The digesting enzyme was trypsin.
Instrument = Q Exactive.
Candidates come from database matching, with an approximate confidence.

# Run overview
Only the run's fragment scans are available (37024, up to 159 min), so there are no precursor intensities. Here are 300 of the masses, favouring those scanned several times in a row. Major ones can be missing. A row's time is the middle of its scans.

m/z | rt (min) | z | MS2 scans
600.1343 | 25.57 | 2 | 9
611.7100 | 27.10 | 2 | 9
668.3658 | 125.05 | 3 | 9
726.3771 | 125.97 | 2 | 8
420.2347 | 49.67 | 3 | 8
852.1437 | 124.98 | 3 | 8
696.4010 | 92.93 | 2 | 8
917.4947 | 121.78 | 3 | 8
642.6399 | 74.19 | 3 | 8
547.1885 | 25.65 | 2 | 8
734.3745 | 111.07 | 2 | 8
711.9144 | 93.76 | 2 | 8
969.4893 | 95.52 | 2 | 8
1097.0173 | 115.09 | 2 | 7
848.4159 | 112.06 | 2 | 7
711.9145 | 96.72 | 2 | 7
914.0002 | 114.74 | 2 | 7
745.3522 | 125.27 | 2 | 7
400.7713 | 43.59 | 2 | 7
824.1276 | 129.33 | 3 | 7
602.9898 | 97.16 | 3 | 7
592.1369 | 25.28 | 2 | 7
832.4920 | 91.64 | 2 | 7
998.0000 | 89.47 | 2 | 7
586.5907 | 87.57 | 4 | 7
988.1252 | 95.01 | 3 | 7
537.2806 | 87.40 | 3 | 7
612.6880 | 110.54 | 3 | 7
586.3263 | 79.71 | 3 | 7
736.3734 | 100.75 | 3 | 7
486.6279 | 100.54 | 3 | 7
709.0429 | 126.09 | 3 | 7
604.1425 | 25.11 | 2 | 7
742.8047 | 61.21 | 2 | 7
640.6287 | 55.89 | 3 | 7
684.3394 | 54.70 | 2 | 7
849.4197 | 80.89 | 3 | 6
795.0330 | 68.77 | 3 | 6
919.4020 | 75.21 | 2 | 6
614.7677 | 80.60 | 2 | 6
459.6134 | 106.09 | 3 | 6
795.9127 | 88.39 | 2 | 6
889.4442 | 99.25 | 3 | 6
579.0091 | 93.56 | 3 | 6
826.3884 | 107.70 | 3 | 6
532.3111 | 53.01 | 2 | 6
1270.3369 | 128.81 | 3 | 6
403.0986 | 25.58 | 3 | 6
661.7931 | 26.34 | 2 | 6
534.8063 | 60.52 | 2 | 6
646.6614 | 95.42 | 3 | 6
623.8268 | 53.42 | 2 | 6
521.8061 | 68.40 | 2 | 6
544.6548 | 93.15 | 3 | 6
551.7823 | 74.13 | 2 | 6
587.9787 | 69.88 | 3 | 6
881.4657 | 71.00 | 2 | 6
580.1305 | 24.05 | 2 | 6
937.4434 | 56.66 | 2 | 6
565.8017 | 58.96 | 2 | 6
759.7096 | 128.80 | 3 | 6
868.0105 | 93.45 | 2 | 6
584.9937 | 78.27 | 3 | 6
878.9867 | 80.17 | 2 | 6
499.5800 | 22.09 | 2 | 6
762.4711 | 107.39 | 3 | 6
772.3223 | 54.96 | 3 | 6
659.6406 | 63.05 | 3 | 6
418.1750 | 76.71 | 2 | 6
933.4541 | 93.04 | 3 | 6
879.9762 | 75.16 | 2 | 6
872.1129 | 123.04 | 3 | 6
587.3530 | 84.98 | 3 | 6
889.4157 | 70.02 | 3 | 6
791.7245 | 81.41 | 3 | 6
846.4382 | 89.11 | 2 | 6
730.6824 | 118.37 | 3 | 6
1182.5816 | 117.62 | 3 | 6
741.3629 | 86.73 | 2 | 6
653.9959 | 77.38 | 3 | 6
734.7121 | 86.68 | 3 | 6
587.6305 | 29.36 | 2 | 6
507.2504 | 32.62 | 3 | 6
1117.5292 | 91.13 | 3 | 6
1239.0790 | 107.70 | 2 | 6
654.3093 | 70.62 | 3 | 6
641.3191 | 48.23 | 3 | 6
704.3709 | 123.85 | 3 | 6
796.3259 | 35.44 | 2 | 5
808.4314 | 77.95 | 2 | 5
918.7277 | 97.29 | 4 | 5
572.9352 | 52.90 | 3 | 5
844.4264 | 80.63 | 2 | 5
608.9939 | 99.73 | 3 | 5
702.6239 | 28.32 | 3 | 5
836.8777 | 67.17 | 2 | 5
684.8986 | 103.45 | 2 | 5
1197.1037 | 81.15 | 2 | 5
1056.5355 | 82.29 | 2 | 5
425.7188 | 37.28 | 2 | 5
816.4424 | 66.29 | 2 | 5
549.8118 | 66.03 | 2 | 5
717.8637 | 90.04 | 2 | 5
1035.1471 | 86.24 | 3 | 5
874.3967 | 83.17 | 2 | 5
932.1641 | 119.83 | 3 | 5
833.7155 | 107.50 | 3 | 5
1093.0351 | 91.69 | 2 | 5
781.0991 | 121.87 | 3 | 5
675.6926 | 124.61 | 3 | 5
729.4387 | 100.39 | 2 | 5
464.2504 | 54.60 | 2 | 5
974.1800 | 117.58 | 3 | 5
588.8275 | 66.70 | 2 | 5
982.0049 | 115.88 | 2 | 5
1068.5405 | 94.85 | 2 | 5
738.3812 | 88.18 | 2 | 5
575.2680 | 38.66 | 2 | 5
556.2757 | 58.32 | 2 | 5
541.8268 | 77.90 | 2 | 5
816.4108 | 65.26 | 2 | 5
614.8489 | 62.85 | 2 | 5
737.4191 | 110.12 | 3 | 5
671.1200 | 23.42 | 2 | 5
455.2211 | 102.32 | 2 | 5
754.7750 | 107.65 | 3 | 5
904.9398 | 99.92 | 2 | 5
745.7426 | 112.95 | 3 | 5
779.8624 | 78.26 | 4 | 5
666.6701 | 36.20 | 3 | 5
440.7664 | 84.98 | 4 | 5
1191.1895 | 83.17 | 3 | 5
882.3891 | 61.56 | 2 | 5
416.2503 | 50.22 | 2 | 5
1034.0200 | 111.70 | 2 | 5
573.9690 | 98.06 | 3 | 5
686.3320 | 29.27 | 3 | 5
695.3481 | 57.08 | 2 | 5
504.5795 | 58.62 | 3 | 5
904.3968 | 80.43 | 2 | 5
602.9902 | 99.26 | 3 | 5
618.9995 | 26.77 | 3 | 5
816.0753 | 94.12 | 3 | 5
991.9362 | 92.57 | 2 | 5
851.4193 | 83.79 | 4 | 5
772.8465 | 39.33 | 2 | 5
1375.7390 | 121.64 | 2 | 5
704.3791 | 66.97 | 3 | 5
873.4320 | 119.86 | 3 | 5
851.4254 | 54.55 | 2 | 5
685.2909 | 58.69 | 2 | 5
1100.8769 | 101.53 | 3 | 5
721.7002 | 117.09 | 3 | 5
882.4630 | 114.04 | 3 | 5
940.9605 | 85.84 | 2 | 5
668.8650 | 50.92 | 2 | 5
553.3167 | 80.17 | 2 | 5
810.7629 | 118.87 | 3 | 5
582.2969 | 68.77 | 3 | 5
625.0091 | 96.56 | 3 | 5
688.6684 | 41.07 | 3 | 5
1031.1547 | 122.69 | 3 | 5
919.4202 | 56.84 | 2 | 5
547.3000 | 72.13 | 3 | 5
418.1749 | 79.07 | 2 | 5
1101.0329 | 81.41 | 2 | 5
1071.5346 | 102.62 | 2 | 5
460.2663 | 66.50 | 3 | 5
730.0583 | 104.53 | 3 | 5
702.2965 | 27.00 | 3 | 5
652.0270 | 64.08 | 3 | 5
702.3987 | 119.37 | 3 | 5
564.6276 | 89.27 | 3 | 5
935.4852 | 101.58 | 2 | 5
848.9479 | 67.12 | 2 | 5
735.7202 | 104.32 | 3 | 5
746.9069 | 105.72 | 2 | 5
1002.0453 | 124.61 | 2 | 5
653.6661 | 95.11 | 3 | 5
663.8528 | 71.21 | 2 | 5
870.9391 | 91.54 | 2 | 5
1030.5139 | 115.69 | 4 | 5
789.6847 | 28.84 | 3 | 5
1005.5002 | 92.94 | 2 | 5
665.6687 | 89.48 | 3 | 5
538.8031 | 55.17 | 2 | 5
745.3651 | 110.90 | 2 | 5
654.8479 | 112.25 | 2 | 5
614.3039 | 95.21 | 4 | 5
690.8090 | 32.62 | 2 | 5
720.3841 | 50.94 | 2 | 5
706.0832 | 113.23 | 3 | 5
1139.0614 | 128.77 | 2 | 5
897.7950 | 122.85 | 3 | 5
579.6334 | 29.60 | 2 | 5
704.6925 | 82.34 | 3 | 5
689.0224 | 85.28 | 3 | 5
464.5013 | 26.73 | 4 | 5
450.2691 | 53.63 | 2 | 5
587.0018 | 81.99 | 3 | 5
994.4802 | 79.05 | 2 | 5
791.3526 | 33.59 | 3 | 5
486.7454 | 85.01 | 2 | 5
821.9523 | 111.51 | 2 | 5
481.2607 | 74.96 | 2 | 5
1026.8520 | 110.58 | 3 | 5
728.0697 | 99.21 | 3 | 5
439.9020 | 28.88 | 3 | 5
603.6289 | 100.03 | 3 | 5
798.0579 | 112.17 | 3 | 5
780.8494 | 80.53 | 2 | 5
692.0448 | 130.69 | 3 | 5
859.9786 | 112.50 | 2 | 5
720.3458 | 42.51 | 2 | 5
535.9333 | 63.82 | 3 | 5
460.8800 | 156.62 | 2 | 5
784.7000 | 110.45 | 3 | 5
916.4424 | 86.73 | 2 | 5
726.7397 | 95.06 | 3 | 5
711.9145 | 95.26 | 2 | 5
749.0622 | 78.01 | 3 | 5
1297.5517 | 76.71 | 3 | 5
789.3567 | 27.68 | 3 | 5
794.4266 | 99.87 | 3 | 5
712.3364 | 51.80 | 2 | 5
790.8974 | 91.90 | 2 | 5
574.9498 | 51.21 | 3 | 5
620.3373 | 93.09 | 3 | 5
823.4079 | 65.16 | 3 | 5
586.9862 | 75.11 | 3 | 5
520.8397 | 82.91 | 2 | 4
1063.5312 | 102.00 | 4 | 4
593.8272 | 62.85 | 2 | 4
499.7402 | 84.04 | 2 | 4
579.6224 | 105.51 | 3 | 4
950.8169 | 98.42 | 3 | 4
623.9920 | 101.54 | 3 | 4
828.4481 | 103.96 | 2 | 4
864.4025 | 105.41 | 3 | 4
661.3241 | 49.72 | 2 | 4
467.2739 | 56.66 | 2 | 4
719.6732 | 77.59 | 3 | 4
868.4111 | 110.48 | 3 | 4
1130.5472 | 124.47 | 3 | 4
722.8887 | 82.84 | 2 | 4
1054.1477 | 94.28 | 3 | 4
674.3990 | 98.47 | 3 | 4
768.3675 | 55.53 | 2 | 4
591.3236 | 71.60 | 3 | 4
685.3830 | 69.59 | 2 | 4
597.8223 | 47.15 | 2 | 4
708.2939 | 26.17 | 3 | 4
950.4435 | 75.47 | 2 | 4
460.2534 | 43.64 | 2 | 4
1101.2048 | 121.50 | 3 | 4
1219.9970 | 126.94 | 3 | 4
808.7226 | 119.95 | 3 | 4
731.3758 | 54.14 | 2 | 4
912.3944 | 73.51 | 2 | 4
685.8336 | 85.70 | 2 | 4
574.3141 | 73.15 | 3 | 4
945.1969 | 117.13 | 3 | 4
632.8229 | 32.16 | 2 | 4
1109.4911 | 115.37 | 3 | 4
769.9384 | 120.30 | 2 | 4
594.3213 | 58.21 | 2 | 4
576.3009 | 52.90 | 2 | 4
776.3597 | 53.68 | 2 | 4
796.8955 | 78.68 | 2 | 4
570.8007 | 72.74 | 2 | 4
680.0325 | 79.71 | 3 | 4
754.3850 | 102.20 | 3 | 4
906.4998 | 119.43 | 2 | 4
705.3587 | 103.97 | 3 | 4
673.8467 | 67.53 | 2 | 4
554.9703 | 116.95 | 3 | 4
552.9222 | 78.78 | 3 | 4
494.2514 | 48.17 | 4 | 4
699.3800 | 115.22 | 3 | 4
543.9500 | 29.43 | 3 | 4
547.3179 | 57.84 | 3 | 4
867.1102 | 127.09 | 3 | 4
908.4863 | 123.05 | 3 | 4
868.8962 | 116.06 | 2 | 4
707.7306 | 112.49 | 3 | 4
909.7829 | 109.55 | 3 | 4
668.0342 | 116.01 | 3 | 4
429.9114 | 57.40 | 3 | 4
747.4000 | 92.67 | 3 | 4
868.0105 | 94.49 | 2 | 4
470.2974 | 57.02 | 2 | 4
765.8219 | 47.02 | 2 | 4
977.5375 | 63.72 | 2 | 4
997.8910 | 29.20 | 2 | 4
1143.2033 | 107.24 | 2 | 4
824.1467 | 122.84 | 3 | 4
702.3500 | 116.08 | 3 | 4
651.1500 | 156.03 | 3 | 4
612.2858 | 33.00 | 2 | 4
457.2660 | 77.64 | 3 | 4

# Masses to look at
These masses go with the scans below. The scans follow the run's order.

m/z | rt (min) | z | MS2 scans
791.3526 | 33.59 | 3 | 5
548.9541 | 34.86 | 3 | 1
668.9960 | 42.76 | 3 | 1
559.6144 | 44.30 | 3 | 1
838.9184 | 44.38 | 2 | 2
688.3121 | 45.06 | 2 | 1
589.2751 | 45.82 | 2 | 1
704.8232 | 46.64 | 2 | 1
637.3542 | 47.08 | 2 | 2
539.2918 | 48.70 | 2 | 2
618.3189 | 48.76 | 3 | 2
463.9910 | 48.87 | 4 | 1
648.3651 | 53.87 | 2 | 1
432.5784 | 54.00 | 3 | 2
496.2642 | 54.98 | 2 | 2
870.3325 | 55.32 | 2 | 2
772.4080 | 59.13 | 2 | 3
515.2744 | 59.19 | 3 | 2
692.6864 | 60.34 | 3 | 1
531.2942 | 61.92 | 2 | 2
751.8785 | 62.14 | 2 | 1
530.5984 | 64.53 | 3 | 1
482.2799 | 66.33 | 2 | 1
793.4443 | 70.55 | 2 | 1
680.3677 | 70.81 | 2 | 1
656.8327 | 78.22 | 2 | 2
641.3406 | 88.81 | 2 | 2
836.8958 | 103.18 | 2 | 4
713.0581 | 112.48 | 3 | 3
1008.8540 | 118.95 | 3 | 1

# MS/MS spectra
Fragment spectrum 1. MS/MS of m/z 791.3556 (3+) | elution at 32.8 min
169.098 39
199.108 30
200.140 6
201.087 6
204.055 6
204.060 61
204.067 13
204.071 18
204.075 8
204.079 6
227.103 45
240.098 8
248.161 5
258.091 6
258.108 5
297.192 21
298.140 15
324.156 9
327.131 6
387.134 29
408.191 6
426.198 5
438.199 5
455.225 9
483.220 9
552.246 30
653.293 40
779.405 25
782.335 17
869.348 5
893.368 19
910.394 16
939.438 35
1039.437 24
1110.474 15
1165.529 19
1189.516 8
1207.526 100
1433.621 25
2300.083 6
Putative peptide: PAKPDNGVC(cam)PEPAEQETGSC(cam)TK [99%]
Matched peaks: y11 1207.526; internal PE 227.103; y6 653.293; b2 169.098; b9 939.438; y5 552.246; internal PE-CO 199.108; internal C(cam)PE 387.134; y13 1433.621; b8 779.405; y9 1039.437; b3 297.192; y8-NH3 893.368; b11 1165.529; y7 782.335; y8 910.394; internal EPA 298.140; y10 1110.474; internal PEP 324.156; internal PDNGV 483.220; internal KPDN 455.225; y11-H2O 1189.516; internal EQ-H2O 240.098; internal AK 200.140; internal PDN 327.131; y3 408.191; internal AE 201.087; internal C(cam)P 258.091; y2 248.161; internal EQ 258.108; internal PAEQ 426.198

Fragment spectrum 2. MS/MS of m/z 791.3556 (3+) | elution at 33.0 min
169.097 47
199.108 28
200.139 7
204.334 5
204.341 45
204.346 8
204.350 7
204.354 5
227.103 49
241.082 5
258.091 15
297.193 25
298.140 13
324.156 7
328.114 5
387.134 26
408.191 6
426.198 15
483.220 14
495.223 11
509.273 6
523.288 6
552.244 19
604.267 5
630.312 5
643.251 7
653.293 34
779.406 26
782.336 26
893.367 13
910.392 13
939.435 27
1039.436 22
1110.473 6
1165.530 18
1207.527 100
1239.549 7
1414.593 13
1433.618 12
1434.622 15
Same precursor as scan 1 and at about the same time. Shared peaks include that scan's y5, y6, y7, y8, y9, y10, y11 and y13.
Putative peptide: PAKPDNGVC(cam)PEPAEQETGSC(cam)TK [99%]
Matched peaks: y11 1207.527; internal PE 227.103; b2 169.097; y6 653.293; internal PE-CO 199.108; b9 939.435; internal C(cam)PE 387.134; b8 779.406; y7 782.336; b3 297.193; y9 1039.436; y5 552.244; b11 1165.530; y13 M+1 1434.622; internal C(cam)P 258.091; internal PAEQ 426.198; internal PDNGV 483.220; internal EPA 298.140; y8-NH3 893.367; y8 910.392; y13 1433.618; y4 495.223; internal AK 200.139; internal PDNGVC(cam) 643.251; internal PEP 324.156; y3 408.191; y10 1110.473; b5 509.273; y11^2 604.267

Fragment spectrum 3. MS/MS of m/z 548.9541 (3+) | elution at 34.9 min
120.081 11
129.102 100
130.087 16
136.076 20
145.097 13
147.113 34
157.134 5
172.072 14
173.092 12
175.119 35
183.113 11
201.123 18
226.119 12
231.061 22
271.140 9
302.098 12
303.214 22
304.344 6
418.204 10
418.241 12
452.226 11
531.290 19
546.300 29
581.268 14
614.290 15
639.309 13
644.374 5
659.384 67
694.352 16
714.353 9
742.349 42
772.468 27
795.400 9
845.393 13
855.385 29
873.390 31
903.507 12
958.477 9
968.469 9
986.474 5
Putative peptide: VDRENQMILQDRK [99%]
Matched peaks: y1-H2O 129.102; y5 659.384; b6 742.349; y1 147.113; b7 873.390; b7-H2O 855.385; y4 546.300; y6 772.468; y2 303.214; y1-NH3 130.087; b5 614.290; a7 845.393; y3 418.241; y7 903.507; a8 958.477; b8-H2O 968.469; a6 714.353; b8 986.474

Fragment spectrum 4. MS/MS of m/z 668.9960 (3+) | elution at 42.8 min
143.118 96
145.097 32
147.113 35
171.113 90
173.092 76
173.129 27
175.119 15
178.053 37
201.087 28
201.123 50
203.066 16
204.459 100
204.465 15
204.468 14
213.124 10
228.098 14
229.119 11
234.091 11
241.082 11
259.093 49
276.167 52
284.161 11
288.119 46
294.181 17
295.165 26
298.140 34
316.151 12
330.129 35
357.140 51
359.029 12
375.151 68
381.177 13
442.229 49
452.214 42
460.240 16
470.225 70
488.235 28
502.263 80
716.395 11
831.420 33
Putative peptide: VAEEISSTDNKDTLPETR [90%]
Matched peaks: a2 143.118; b2 171.113; y4 502.263; y2 276.167; internal AEE 330.129; y7 831.420; y1 175.119; y6 716.395

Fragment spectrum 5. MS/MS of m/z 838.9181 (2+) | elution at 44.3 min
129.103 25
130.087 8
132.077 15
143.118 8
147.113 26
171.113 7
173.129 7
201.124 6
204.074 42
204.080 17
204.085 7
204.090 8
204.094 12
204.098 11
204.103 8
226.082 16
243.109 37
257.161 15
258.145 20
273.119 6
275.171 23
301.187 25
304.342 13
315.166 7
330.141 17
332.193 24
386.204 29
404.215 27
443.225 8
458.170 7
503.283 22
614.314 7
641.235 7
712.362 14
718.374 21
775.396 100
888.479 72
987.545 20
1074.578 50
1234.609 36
Putative peptide: LSNQC(cam)SVIGSQVEQK [99%]
Matched peaks: y7 775.396; y8 888.479; y10 1074.578; internal NQ 243.109; y11 1234.609; y3-H2O 386.204; y3 404.215; y1 147.113; y1-H2O 129.103; y2 275.171; y4 503.283; y6 718.374; y2-NH3 258.145; y9 987.545; internal SNQ 330.141; y2-H2O 257.161; b4 443.225; y1-NH3 130.087; internal IG-CO 143.118; y5-NH3 614.314; b3 315.166; a2 173.129; internal IG 171.113; internal GSQ 273.119; b2 201.124

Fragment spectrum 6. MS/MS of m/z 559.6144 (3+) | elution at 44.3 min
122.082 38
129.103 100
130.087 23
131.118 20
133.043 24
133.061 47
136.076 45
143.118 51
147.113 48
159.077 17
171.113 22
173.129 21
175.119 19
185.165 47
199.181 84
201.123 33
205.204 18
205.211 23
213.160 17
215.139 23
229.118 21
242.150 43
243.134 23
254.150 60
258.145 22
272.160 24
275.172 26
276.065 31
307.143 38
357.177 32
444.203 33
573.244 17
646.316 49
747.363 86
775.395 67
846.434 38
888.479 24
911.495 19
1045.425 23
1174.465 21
The same neutral mass as scan 5, at another charge and at about the same time. Recurring here: that scan's b2, y1, y2, y7 and y8.
Putative peptide: LSNQC(cam)SVIGSQVEQK [90%]
Matched peaks: y1-H2O 129.103; y7 775.395; y1 147.113; b2 201.123; y2 275.172; C(cam) immonium 133.043; y8 888.479; y1-NH3 130.087; y2-NH3 258.145; a2 173.129

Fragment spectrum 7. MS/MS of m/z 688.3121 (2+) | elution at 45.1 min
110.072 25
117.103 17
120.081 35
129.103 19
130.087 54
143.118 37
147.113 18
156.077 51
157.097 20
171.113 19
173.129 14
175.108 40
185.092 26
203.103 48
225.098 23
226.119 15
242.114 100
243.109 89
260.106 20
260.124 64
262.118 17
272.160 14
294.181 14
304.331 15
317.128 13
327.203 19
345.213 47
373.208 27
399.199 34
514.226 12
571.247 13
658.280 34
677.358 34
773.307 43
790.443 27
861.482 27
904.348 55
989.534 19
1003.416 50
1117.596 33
Putative peptide: TTGIVMDSGDGVSH [99%]
Matched peaks: b3-H2O 242.114; y2 243.109; b3 260.124; y9 904.348; y1 156.077; y10 1003.416; b2 203.103; a4 345.213; y8 773.307; a2 175.108; internal GI-CO 143.118; y7 658.280; y4 399.199; b4 373.208; b2-H2O 185.092; H immonium 110.072; y2-H2O 225.098; internal GV 157.097; internal GI 171.113; internal GV-CO 129.103; internal TGI 272.160; y6 571.247; y5 514.226

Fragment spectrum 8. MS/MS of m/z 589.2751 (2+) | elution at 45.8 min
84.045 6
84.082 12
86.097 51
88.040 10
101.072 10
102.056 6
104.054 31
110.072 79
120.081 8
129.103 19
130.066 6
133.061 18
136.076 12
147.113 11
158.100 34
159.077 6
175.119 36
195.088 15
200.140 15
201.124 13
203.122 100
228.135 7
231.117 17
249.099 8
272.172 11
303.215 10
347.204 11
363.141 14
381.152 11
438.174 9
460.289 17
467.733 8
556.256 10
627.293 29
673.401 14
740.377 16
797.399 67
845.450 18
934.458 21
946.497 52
Putative peptide: DQHGIASYMR [99%]
Matched peaks: H immonium 110.072; y7 797.399; L/I immonium 86.097; y1 175.119; M immonium 104.054; y5 627.293; y8 934.458; y6 740.377; internal HG 195.088; b3-H2O 363.141; Y immonium 136.076; b3 381.152; a1 88.040; Q immonium 101.072; y4 556.256; b4 438.174; y8^2 467.733; Q-NH3 immonium 84.045; internal AS 159.077
Probable second peptide in the scan: MVTGDNVITAR (2+, m/z 588.81): b2 231.117; y3 347.204; y4 460.289; y6 673.401; y8 845.450; y9 946.497

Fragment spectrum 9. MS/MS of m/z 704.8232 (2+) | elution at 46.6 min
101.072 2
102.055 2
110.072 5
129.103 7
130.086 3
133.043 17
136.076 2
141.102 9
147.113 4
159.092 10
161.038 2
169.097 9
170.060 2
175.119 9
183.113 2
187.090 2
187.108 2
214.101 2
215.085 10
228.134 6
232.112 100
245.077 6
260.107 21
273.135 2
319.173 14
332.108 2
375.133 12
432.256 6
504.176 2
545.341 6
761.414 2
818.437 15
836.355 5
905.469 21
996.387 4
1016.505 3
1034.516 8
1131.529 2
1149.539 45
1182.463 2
Putative peptide: C(cam)VDESGSELIGSR [99%]
Matched peaks: a2 232.112; y11 1149.539; y9 905.469; b2 260.107; a1 133.043; y8 818.437; y3 319.173; b3 375.133; y1 175.119; y10 1034.516; y5 545.341; y4 432.256; internal DE 245.077; y10-H2O 1016.505; y7 761.414; y11-H2O 1131.529; internal DES 332.108; E immonium 102.055; b4 504.176

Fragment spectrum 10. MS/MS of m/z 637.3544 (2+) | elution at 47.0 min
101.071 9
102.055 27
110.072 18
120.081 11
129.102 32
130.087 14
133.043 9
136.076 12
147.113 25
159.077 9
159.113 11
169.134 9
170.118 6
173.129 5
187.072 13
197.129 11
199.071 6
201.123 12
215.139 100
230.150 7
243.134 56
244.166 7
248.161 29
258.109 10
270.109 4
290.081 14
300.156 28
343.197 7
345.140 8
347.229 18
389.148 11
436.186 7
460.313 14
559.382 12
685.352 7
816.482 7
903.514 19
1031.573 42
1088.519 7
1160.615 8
Putative peptide: LEGASEQVLVTK [99%]
Matched peaks: a2 215.139; b2 243.134; y10 1031.573; y1-H2O 129.102; y2 248.161; b3 300.156; E immonium 102.055; y1 147.113; y8 903.514; y3 347.229; y4 460.313; y1-NH3 130.087; internal EG 187.072; internal VT 201.123; y5 559.382; internal EQ 258.109; Q immonium 101.071; internal AS 159.077; internal SEQ 345.140; y11 1160.615; y2-H2O 230.150; y7 816.482; internal VT-CO 173.129

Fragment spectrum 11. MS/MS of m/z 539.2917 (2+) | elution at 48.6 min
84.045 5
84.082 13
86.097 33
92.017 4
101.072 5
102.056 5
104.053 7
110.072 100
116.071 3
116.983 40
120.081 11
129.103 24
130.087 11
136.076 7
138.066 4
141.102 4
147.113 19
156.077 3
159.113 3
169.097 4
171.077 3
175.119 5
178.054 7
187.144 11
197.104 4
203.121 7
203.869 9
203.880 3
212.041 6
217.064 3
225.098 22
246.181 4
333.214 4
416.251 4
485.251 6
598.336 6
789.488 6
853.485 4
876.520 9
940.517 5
Putative peptide: HSFLIM(ox)SVK [99%]
Matched peaks: H immonium 110.072; L/I immonium 86.097; y1-H2O 129.103; b2 225.098; y1 147.113; K-NH3 immonium 84.082; F immonium 120.081; y1-NH3 130.087; y8-CH4SO 876.520; M immonium 104.053; y7-CH4SO 789.488; b4 485.251; b5 598.336; y8 940.517; y2 246.181; a2 197.104; y3 333.214; y7 853.485; y4-CH4SO 416.251

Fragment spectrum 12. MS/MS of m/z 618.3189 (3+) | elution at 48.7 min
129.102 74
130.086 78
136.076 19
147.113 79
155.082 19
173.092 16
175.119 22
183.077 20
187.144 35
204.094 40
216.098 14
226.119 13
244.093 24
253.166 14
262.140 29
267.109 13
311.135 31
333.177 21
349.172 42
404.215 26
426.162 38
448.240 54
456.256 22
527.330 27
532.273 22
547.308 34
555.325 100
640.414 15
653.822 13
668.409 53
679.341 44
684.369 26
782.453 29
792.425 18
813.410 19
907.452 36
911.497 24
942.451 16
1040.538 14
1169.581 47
Putative peptide: IRDAVLNEEEHVVSDK [99%]
Matched peaks: b5 555.325; y1 147.113; y1-NH3 130.086; y1-H2O 129.102; y4 448.240; b6 668.409; b10 1169.581; y3 349.172; y5 547.308; b7 782.453; y2 262.140; a5 527.330; y6 684.369; b8 911.497; internal NE 244.093; b4 456.256; y7 813.410; y8 942.451; a6 640.414; b2-NH3 253.166; b9 1040.538; internal NE-CO 216.098; b11^2 653.822; internal EH 267.109

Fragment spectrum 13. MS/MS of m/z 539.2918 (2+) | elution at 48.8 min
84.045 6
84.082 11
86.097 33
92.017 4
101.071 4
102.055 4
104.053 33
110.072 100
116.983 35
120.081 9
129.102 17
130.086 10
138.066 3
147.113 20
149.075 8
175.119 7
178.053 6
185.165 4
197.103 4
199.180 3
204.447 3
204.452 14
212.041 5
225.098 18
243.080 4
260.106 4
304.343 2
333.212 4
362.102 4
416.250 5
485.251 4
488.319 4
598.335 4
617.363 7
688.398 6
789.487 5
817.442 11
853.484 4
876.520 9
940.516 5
Same precursor as scan 11 and at about the same time. The peaks in common include that scan's b2, b4, b5, y1, y3, y7 and y8.
Putative peptide: HSFLIM(ox)SVK [99%]
Matched peaks: H immonium 110.072; L/I immonium 86.097; M immonium 104.053; y1 147.113; b2 225.098; y1-H2O 129.102; K-NH3 immonium 84.082; y1-NH3 130.086; y8-CH4SO 876.520; F immonium 120.081; y4-CH4SO 416.250; y8 940.516; y7-CH4SO 789.487; b5 598.335; b4 485.251; a2 197.103; y3 333.212; y7 853.484

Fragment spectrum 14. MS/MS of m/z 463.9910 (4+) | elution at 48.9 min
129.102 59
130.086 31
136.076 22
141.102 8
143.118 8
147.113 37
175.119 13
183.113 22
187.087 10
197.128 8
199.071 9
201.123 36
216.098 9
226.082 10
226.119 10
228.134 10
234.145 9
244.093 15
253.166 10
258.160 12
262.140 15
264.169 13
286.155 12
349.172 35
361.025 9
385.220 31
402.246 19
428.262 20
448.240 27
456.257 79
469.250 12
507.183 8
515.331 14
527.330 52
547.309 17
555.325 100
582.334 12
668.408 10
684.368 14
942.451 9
The same neutral mass as scan 12, at another charge and at about the same time. Shared peaks include scan 12's b6, y1, y2, y3, y4, y5, y6 and y8.
Putative peptide: IRDAVLNEEEHVVSDK [99%]
Matched peaks: b5 555.325; b4 456.257; y1-H2O 129.102; a5 527.330; y1 147.113; y3 349.172; b3 385.220; y1-NH3 130.086; y4 448.240; a4 428.262; y5 547.309; internal NE 244.093; y2 262.140; y6 684.368; internal NE-H2O 226.082; b2-NH3 253.166; internal LN 228.134; b6 668.408; internal NE-CO 216.098; y8 942.451

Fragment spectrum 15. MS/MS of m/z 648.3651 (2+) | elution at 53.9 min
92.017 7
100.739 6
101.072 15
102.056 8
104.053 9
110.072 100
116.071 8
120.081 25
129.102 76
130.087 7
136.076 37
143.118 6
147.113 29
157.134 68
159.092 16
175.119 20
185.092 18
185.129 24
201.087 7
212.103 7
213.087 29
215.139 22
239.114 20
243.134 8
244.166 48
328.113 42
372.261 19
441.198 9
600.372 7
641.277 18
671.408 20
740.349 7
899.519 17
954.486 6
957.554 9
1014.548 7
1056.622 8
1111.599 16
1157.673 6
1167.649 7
Putative peptide: ALPDDLAEVKPK [99%]
Matched peaks: y1-H2O 129.102; a2 157.134; y2 244.166; internal PDD 328.113; y1 147.113; b2 185.129; y6 671.408; y3 372.261; internal PDDLAE 641.277; y8 899.519; y10 1111.599; internal LPDD 441.198; E immonium 102.056; y9 1014.548; y1-NH3 130.087; y5 600.372

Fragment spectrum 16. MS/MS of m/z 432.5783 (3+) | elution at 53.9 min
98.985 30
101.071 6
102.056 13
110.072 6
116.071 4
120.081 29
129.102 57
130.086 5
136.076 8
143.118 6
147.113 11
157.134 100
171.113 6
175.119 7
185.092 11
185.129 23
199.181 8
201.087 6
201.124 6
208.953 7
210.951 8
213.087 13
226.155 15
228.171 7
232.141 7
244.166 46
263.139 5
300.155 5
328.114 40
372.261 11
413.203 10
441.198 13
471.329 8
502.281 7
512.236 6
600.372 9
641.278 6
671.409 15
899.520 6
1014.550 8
The same neutral mass as scan 15, at another charge and at about the same time. Shared peaks include scan 15's b2, y1, y2, y3, y5, y6, y8 and y9.
Putative peptide: ALPDDLAEVKPK [99%]
Matched peaks: a2 157.134; y1-H2O 129.102; y2 244.166; internal PDD 328.114; b2 185.129; y6 671.409; y2-H2O 226.155; internal LPDD 441.198; E immonium 102.056; internal PD 213.087; y1 147.113; internal PD-CO 185.092; y3 372.261; y5 600.372; y9 1014.550; y4 471.329; internal VK 228.171; internal PDDLAE 641.278; y8 899.520; b5 512.236; internal AE 201.087; internal DLA 300.155; y1-NH3 130.086

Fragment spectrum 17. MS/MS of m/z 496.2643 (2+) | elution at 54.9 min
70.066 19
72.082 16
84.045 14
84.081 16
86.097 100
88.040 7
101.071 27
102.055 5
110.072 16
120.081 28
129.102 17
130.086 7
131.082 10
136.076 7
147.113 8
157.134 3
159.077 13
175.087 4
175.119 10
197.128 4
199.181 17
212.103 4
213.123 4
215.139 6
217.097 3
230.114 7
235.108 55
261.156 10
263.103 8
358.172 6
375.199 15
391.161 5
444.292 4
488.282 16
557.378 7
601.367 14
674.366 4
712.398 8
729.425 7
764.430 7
Putative peptide: DFQIINGGK [99%]
Matched peaks: L/I immonium 86.097; a2 235.108; F immonium 120.081; Q immonium 101.071; y1-H2O 129.102; y5 488.282; K-NH3 immonium 84.081; y4 375.199; y6 601.367; Q-NH3 immonium 84.045; y3 261.156; y1 147.113; b2 263.103; y7-NH3 712.398; a1 88.040; y1-NH3 130.086; y7 729.425; y4-NH3 358.172; b3 391.161

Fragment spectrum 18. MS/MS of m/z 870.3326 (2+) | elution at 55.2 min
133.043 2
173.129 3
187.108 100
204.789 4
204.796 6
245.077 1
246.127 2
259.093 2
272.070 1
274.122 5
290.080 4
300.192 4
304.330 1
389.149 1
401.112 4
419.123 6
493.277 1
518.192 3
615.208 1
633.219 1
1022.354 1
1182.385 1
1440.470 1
Putative peptide: C(cam)LDEDC(cam)TQC(cam)EELPA [99%]
Matched peaks: y2 187.108; internal C(cam)EE 419.123; b2 274.122; y3 300.192; internal C(cam)EE-H2O 401.112; internal C(cam)E 290.080; b4 518.192; a1 133.043; internal EE 259.093; a2 246.127; b5 633.219; b9 1182.385; b3 389.149; internal C(cam)E-H2O 272.070; b8 1022.354; b11 1440.470; b5-H2O 615.208; internal DE 245.077

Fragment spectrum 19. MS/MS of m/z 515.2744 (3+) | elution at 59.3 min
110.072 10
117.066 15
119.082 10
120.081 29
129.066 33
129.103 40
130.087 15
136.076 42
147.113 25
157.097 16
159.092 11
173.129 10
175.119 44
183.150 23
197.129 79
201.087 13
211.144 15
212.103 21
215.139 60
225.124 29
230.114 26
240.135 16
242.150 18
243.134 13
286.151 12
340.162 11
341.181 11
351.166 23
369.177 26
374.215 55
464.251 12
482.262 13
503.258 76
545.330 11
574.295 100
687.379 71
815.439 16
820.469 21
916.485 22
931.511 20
Putative peptide: EIGSLQTQLAEAQR [99%]
Matched peaks: y5 574.295; y4 503.258; y6 687.379; a2 215.139; y3 374.215; y1 175.119; b2-H2O 225.124; internal QT 230.114; b4-H2O 369.177; y8 916.485; internal QT-H2O 212.103; internal LQ 242.150; y7 815.439; internal AE 201.087; b2 243.134; b5-H2O 482.262; y2-NH3 286.151

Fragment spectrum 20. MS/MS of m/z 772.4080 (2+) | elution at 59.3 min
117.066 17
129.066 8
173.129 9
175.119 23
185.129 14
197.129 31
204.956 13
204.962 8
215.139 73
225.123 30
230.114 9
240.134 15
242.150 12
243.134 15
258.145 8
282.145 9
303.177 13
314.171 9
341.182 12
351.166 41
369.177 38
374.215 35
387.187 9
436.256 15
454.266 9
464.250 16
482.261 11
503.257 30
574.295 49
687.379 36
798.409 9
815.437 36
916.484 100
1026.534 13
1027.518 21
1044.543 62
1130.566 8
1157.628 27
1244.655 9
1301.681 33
Same neutral mass as scan 19, in a different charge state and at about the same time. Recurring here: scan 19's b2, y1, y3, y4, y5, y6, y7 and y8.
Putative peptide: EIGSLQTQLAEAQR [99%]
Matched peaks: y8 916.484; a2 215.139; y9 1044.543; y5 574.295; b4-H2O 369.177; y7 815.437; y6 687.379; y3 374.215; y12 1301.681; y4 503.257; b2-H2O 225.123; y10 1157.628; y1 175.119; y9-NH3 1027.518; b2 243.134; internal IGS-H2O 240.134; internal LA 185.129; y9-H2O 1026.534; y2 303.177; internal LQ 242.150; b5-H2O 482.261; b4 387.187; y11 1244.655; internal LAE 314.171; internal QT 230.114; y7-NH3 798.409; b3-H2O 282.145; internal IGS 258.145

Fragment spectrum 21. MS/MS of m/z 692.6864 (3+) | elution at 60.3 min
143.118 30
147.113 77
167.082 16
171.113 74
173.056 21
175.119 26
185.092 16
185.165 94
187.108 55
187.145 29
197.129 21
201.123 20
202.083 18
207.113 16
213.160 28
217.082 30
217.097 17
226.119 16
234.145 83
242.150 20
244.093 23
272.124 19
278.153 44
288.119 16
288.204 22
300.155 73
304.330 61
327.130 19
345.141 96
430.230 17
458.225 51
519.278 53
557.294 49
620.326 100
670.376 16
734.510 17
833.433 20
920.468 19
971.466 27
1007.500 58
Putative peptide: TDQIVIVGDQSSNVTGEVSK [99%]
Matched peaks: y6 620.326; b3 345.141; internal IV-CO 185.165; y2 234.145; y1 147.113; y10 1007.500; internal VS 187.108; y5 519.278; b4 458.225; b5 557.294; b2 217.082; internal IV 213.160; internal DQ 244.093; internal GD 173.056; internal QI 242.150; internal VT 201.123; y8 833.433; b3-H2O 327.130; y9 920.468; internal VGD 272.124; internal SN 202.083; a4 430.230; b6 670.376; internal TGE 288.119

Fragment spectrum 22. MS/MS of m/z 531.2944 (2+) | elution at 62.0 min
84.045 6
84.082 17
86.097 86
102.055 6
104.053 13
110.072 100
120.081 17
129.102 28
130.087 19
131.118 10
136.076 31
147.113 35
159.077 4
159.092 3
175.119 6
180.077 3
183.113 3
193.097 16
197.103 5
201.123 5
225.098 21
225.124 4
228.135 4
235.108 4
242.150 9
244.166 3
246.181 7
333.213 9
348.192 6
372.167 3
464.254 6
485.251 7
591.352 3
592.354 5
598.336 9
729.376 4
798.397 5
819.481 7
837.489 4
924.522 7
Compared with scan 11, this peptide measures about 15.99 Da lighter. Recurring here: scan 11's b2, b4, b5, y1, y2 and y3. Shifted by that mass: scan 11's y7 to 837.489, y8 to 924.522.
Putative peptide: HSFLIMSVK [99%]
Matched peaks: H immonium 110.072; L/I immonium 86.097; y1 147.113; y1-H2O 129.102; b2 225.098; y1-NH3 130.087; K-NH3 immonium 84.082; F immonium 120.081; M immonium 104.053; b5 598.336; y3 333.213; b4 485.251; y2 246.181; y7-H2O 819.481; y8 924.522; internal SFL 348.192; y4 464.254; a2 197.103; b7-H2O 798.397; internal SF 235.108; y7 837.489; b6 729.376; b3 372.167

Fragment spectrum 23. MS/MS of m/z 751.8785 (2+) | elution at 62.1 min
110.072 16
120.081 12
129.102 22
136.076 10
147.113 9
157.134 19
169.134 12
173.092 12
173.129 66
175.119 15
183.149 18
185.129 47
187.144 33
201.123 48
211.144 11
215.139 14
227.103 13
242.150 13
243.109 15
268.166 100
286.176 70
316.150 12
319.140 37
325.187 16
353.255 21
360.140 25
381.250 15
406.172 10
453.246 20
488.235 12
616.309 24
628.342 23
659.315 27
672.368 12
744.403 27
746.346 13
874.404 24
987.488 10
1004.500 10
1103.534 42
Putative peptide: TVVDTLGASPSGVHY [90%]
Matched peaks: a2 173.129; b2 201.123; y2 319.140; y6 659.315; y9 874.404; H immonium 110.072; internal LGA 242.150; y7 746.346; internal VDT 316.150; Y immonium 136.076; y10 987.488

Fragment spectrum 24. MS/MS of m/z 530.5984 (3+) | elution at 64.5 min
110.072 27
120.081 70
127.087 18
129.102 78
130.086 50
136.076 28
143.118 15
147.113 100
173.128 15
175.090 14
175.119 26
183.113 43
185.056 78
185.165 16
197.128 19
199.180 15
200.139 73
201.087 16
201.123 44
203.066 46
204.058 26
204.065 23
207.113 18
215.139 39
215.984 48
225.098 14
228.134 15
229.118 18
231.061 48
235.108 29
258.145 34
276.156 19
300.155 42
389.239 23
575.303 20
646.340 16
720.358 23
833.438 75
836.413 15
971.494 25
Putative peptide: DDEIRPFAAADLEK [90%]
Matched peaks: y1 147.113; y1-H2O 129.102; F immonium 120.081; y1-NH3 130.086; b2 231.061; a2 203.066; internal ADL 300.155; y2-H2O 258.145; y3 389.239; y5 575.303; y2 276.156; y6 646.340

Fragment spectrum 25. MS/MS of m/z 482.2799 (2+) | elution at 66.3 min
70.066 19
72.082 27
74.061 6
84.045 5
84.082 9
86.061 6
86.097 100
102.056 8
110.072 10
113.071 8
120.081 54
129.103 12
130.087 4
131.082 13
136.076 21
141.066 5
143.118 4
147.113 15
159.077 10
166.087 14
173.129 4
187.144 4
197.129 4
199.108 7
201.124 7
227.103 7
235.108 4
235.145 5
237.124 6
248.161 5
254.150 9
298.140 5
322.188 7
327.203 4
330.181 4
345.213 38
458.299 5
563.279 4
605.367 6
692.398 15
Putative peptide: GTLSFLPTK [99%]
Matched peaks: L/I immonium 86.097; F immonium 120.081; y3 345.213; P immonium 70.066; y1 147.113; y6 692.398; a2 131.082; y1-H2O 129.103; b2 159.077; b3-H2O 254.150; K-NH3 immonium 84.082; internal PT 199.108; internal LS 201.124; y5 605.367; T immonium 74.061; y4 458.299; y2 248.161; b2-H2O 141.066; y1-NH3 130.087; internal LS-CO 173.129; y3-H2O 327.203; internal SF 235.108

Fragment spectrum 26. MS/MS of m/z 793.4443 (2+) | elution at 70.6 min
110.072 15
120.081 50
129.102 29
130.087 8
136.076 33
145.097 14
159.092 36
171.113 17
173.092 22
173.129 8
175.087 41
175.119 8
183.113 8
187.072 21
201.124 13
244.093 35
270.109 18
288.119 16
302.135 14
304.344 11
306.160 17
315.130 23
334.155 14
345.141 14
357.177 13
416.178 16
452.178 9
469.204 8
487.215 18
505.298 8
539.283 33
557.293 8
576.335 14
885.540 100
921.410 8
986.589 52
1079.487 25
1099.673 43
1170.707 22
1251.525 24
Putative peptide: ATDQALTPLVASASLK [99%]
Matched peaks: y9 885.540; y10 986.589; y11 1099.673; internal DQ 244.093; y1-H2O 129.102; internal DQA 315.130; b2 173.092; y12 1170.707; b3-H2O 270.109; b5 487.215; internal VA 171.113; b4 416.178; b3 288.119; internal TDQ 345.141; a2 145.097; y6 576.335; internal SL 201.124; y5 505.298; internal SL-H2O 183.113; y1-NH3 130.087; b5-H2O 469.204; internal SL-CO 173.129

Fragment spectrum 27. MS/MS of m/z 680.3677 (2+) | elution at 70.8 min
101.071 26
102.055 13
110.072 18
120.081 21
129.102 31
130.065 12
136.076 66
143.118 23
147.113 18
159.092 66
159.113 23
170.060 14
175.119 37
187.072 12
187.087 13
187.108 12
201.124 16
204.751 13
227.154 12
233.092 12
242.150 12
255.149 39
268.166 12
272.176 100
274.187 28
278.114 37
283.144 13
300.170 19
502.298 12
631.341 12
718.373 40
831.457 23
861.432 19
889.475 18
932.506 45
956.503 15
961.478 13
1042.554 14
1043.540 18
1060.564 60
Putative peptide: WIQTLSEVEVR [99%]
Matched peaks: a2 272.176; W immonium 159.092; y9 1060.564; y8 932.506; y6 718.373; y1 175.119; y2 274.187; Q immonium 101.071; y7 831.457; b2 300.170; y9-NH3 1043.540; internal LS 201.124; y9-H2O 1042.554; E immonium 102.055; y4 502.298; y5 631.341; internal IQ 242.150

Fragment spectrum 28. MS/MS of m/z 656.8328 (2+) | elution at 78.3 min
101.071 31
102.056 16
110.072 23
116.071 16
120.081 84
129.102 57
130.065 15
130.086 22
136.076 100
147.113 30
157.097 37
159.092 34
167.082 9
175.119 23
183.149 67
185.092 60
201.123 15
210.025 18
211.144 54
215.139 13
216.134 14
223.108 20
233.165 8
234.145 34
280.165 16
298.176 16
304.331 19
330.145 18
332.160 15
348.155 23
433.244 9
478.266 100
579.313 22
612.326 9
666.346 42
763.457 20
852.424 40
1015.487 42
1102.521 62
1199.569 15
Putative peptide: LPSYWSTPFSK [99%]
Matched peaks: y4 478.266; Y immonium 136.076; F immonium 120.081; a2 183.149; y9 1102.521; internal PS 185.092; y1-H2O 129.102; b2 211.144; y6 666.346; y8 1015.487; y7 852.424; internal PS-CO 157.097; y2 234.145; W immonium 159.092; y1 147.113; internal PSY 348.155; y5 579.313; y1-NH3 130.086; internal PSY-H2O 330.145; b3 298.176; b3-H2O 280.165; internal PFS 332.160; y10 1199.569; y2-H2O 216.134; internal PS-H2O 167.082

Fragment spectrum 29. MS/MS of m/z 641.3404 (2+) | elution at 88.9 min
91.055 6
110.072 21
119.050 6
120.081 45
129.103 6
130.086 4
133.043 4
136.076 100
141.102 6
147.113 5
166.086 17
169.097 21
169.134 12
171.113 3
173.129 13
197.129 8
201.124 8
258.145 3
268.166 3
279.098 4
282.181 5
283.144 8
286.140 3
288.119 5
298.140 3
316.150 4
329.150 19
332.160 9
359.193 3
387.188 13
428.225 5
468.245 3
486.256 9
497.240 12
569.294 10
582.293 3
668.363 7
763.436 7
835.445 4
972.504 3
Putative peptide: VTDAVVTVPAYF [99%]
Matched peaks: Y immonium 136.076; F immonium 120.081; internal PA 169.097; y2 329.150; y1 166.086; b4 387.188; a2 173.129; y4 497.240; internal VP-CO 169.134; internal PAY 332.160; b5 486.256; b2 201.124; internal VP 197.129; b7-H2O 668.363; internal PA-CO 141.102; internal TDA 288.119; b3 316.150; b5-H2O 468.245; internal DAV 286.140; b3-H2O 298.140; internal VPA 268.166; a4 359.193; internal AV 171.113

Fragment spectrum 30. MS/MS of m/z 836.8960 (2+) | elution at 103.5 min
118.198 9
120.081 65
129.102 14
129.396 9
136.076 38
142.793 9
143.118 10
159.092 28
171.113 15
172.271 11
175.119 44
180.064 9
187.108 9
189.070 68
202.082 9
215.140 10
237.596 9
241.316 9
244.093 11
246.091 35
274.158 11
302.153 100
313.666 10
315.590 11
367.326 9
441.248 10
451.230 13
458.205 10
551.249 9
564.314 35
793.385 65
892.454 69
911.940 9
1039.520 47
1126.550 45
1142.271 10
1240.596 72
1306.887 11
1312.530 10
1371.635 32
Putative peptide: MGIMNSFVNDIFER [99%]
Matched peaks: b3 302.153; y10 1240.596; y7 892.454; b2 189.070; F immonium 120.081; y6 793.385; y8 1039.520; y9 1126.550; y1 175.119; y4 564.314; internal MN 246.091; y11 1371.635; internal GI 171.113; y3 451.230; a3 274.158; internal GI-CO 143.118; internal NS 202.082

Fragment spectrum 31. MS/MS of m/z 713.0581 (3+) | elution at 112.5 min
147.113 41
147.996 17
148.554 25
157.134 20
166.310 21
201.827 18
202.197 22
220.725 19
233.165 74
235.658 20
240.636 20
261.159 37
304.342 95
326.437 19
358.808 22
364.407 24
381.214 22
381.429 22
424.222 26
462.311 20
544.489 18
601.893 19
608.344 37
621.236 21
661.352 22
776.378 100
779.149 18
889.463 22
Putative peptide: LFYLALPPSVFIDASENIK [90%]
Matched peaks: y7 776.378; a2 233.165; y1 147.113; b5 608.344; b2 261.159; b3 424.222; y6 661.352; y8 889.463; internal PPSV 381.214

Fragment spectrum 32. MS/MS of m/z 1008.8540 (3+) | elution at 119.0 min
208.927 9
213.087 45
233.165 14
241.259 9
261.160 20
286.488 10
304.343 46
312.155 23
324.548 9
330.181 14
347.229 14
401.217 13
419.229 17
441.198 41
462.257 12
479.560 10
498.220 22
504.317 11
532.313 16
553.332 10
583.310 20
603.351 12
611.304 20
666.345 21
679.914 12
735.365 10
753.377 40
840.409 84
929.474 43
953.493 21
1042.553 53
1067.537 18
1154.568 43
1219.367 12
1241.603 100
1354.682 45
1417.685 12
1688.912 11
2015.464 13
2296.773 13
Putative peptide: FLSALAADGTIPDVEGIISSNLSSGFDSLK [90%]
Matched peaks: y12 1241.603; y8 840.409; b11-H2O 1042.553; internal PD 213.087; y13 1354.682; y11 1154.568; b10-H2O 929.474; internal PDVE 441.198; y7 753.377; internal PDV 312.155; internal PDVEG 498.220; y6 666.345; y9 953.493; b2 261.160; internal PDVEGI 611.304; y10 1067.537; b4 419.229; b5 532.313; y3 347.229; a2 233.165; b3-H2O 330.181; b4-H2O 401.217; b6 603.351; y4 462.257; a5 504.317; y7-H2O 735.365

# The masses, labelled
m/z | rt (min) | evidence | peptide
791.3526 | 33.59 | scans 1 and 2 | PAKPDNGVC(cam)PEPAEQETGSC(cam)TK
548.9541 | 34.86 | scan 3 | VDRENQMILQDRK
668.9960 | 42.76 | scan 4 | VAEEISSTDNKDTLPETR
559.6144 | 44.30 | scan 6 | LSNQC(cam)SVIGSQVEQK
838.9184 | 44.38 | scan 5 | LSNQC(cam)SVIGSQVEQK
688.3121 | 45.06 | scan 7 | TTGIVMDSGDGVSH
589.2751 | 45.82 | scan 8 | DQHGIASYMR
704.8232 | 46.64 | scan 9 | C(cam)VDESGSELIGSR
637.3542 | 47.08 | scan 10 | LEGASEQVLVTK
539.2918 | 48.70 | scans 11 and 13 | HSFLIM(ox)SVK
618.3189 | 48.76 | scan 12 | IRDAVLNEEEHVVSDK
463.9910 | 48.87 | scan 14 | IRDAVLNEEEHVVSDK
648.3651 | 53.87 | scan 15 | ALPDDLAEVKPK
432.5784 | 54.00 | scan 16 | ALPDDLAEVKPK
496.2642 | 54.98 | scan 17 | DFQIINGGK
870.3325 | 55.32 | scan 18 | C(cam)LDEDC(cam)TQC(cam)EELPA
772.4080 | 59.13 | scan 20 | EIGSLQTQLAEAQR
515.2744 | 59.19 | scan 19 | EIGSLQTQLAEAQR
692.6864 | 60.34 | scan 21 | TDQIVIVGDQSSNVTGEVSK
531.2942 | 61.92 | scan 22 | HSFLIMSVK
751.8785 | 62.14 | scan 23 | TVVDTLGASPSGVHY
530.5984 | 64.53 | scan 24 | DDEIRPFAAADLEK
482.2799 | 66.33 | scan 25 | GTLSFLPTK
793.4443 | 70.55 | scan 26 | ATDQALTPLVASASLK
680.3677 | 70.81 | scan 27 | WIQTLSEVEVR
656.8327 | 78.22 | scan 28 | LPSYWSTPFSK
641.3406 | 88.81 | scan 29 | VTDAVVTVPAYF
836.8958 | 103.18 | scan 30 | MGIMNSFVNDIFER
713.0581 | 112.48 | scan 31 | LFYLALPPSVFIDASENIK
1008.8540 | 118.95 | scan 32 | FLSALAADGTIPDVEGIISSNLSSGFDSLK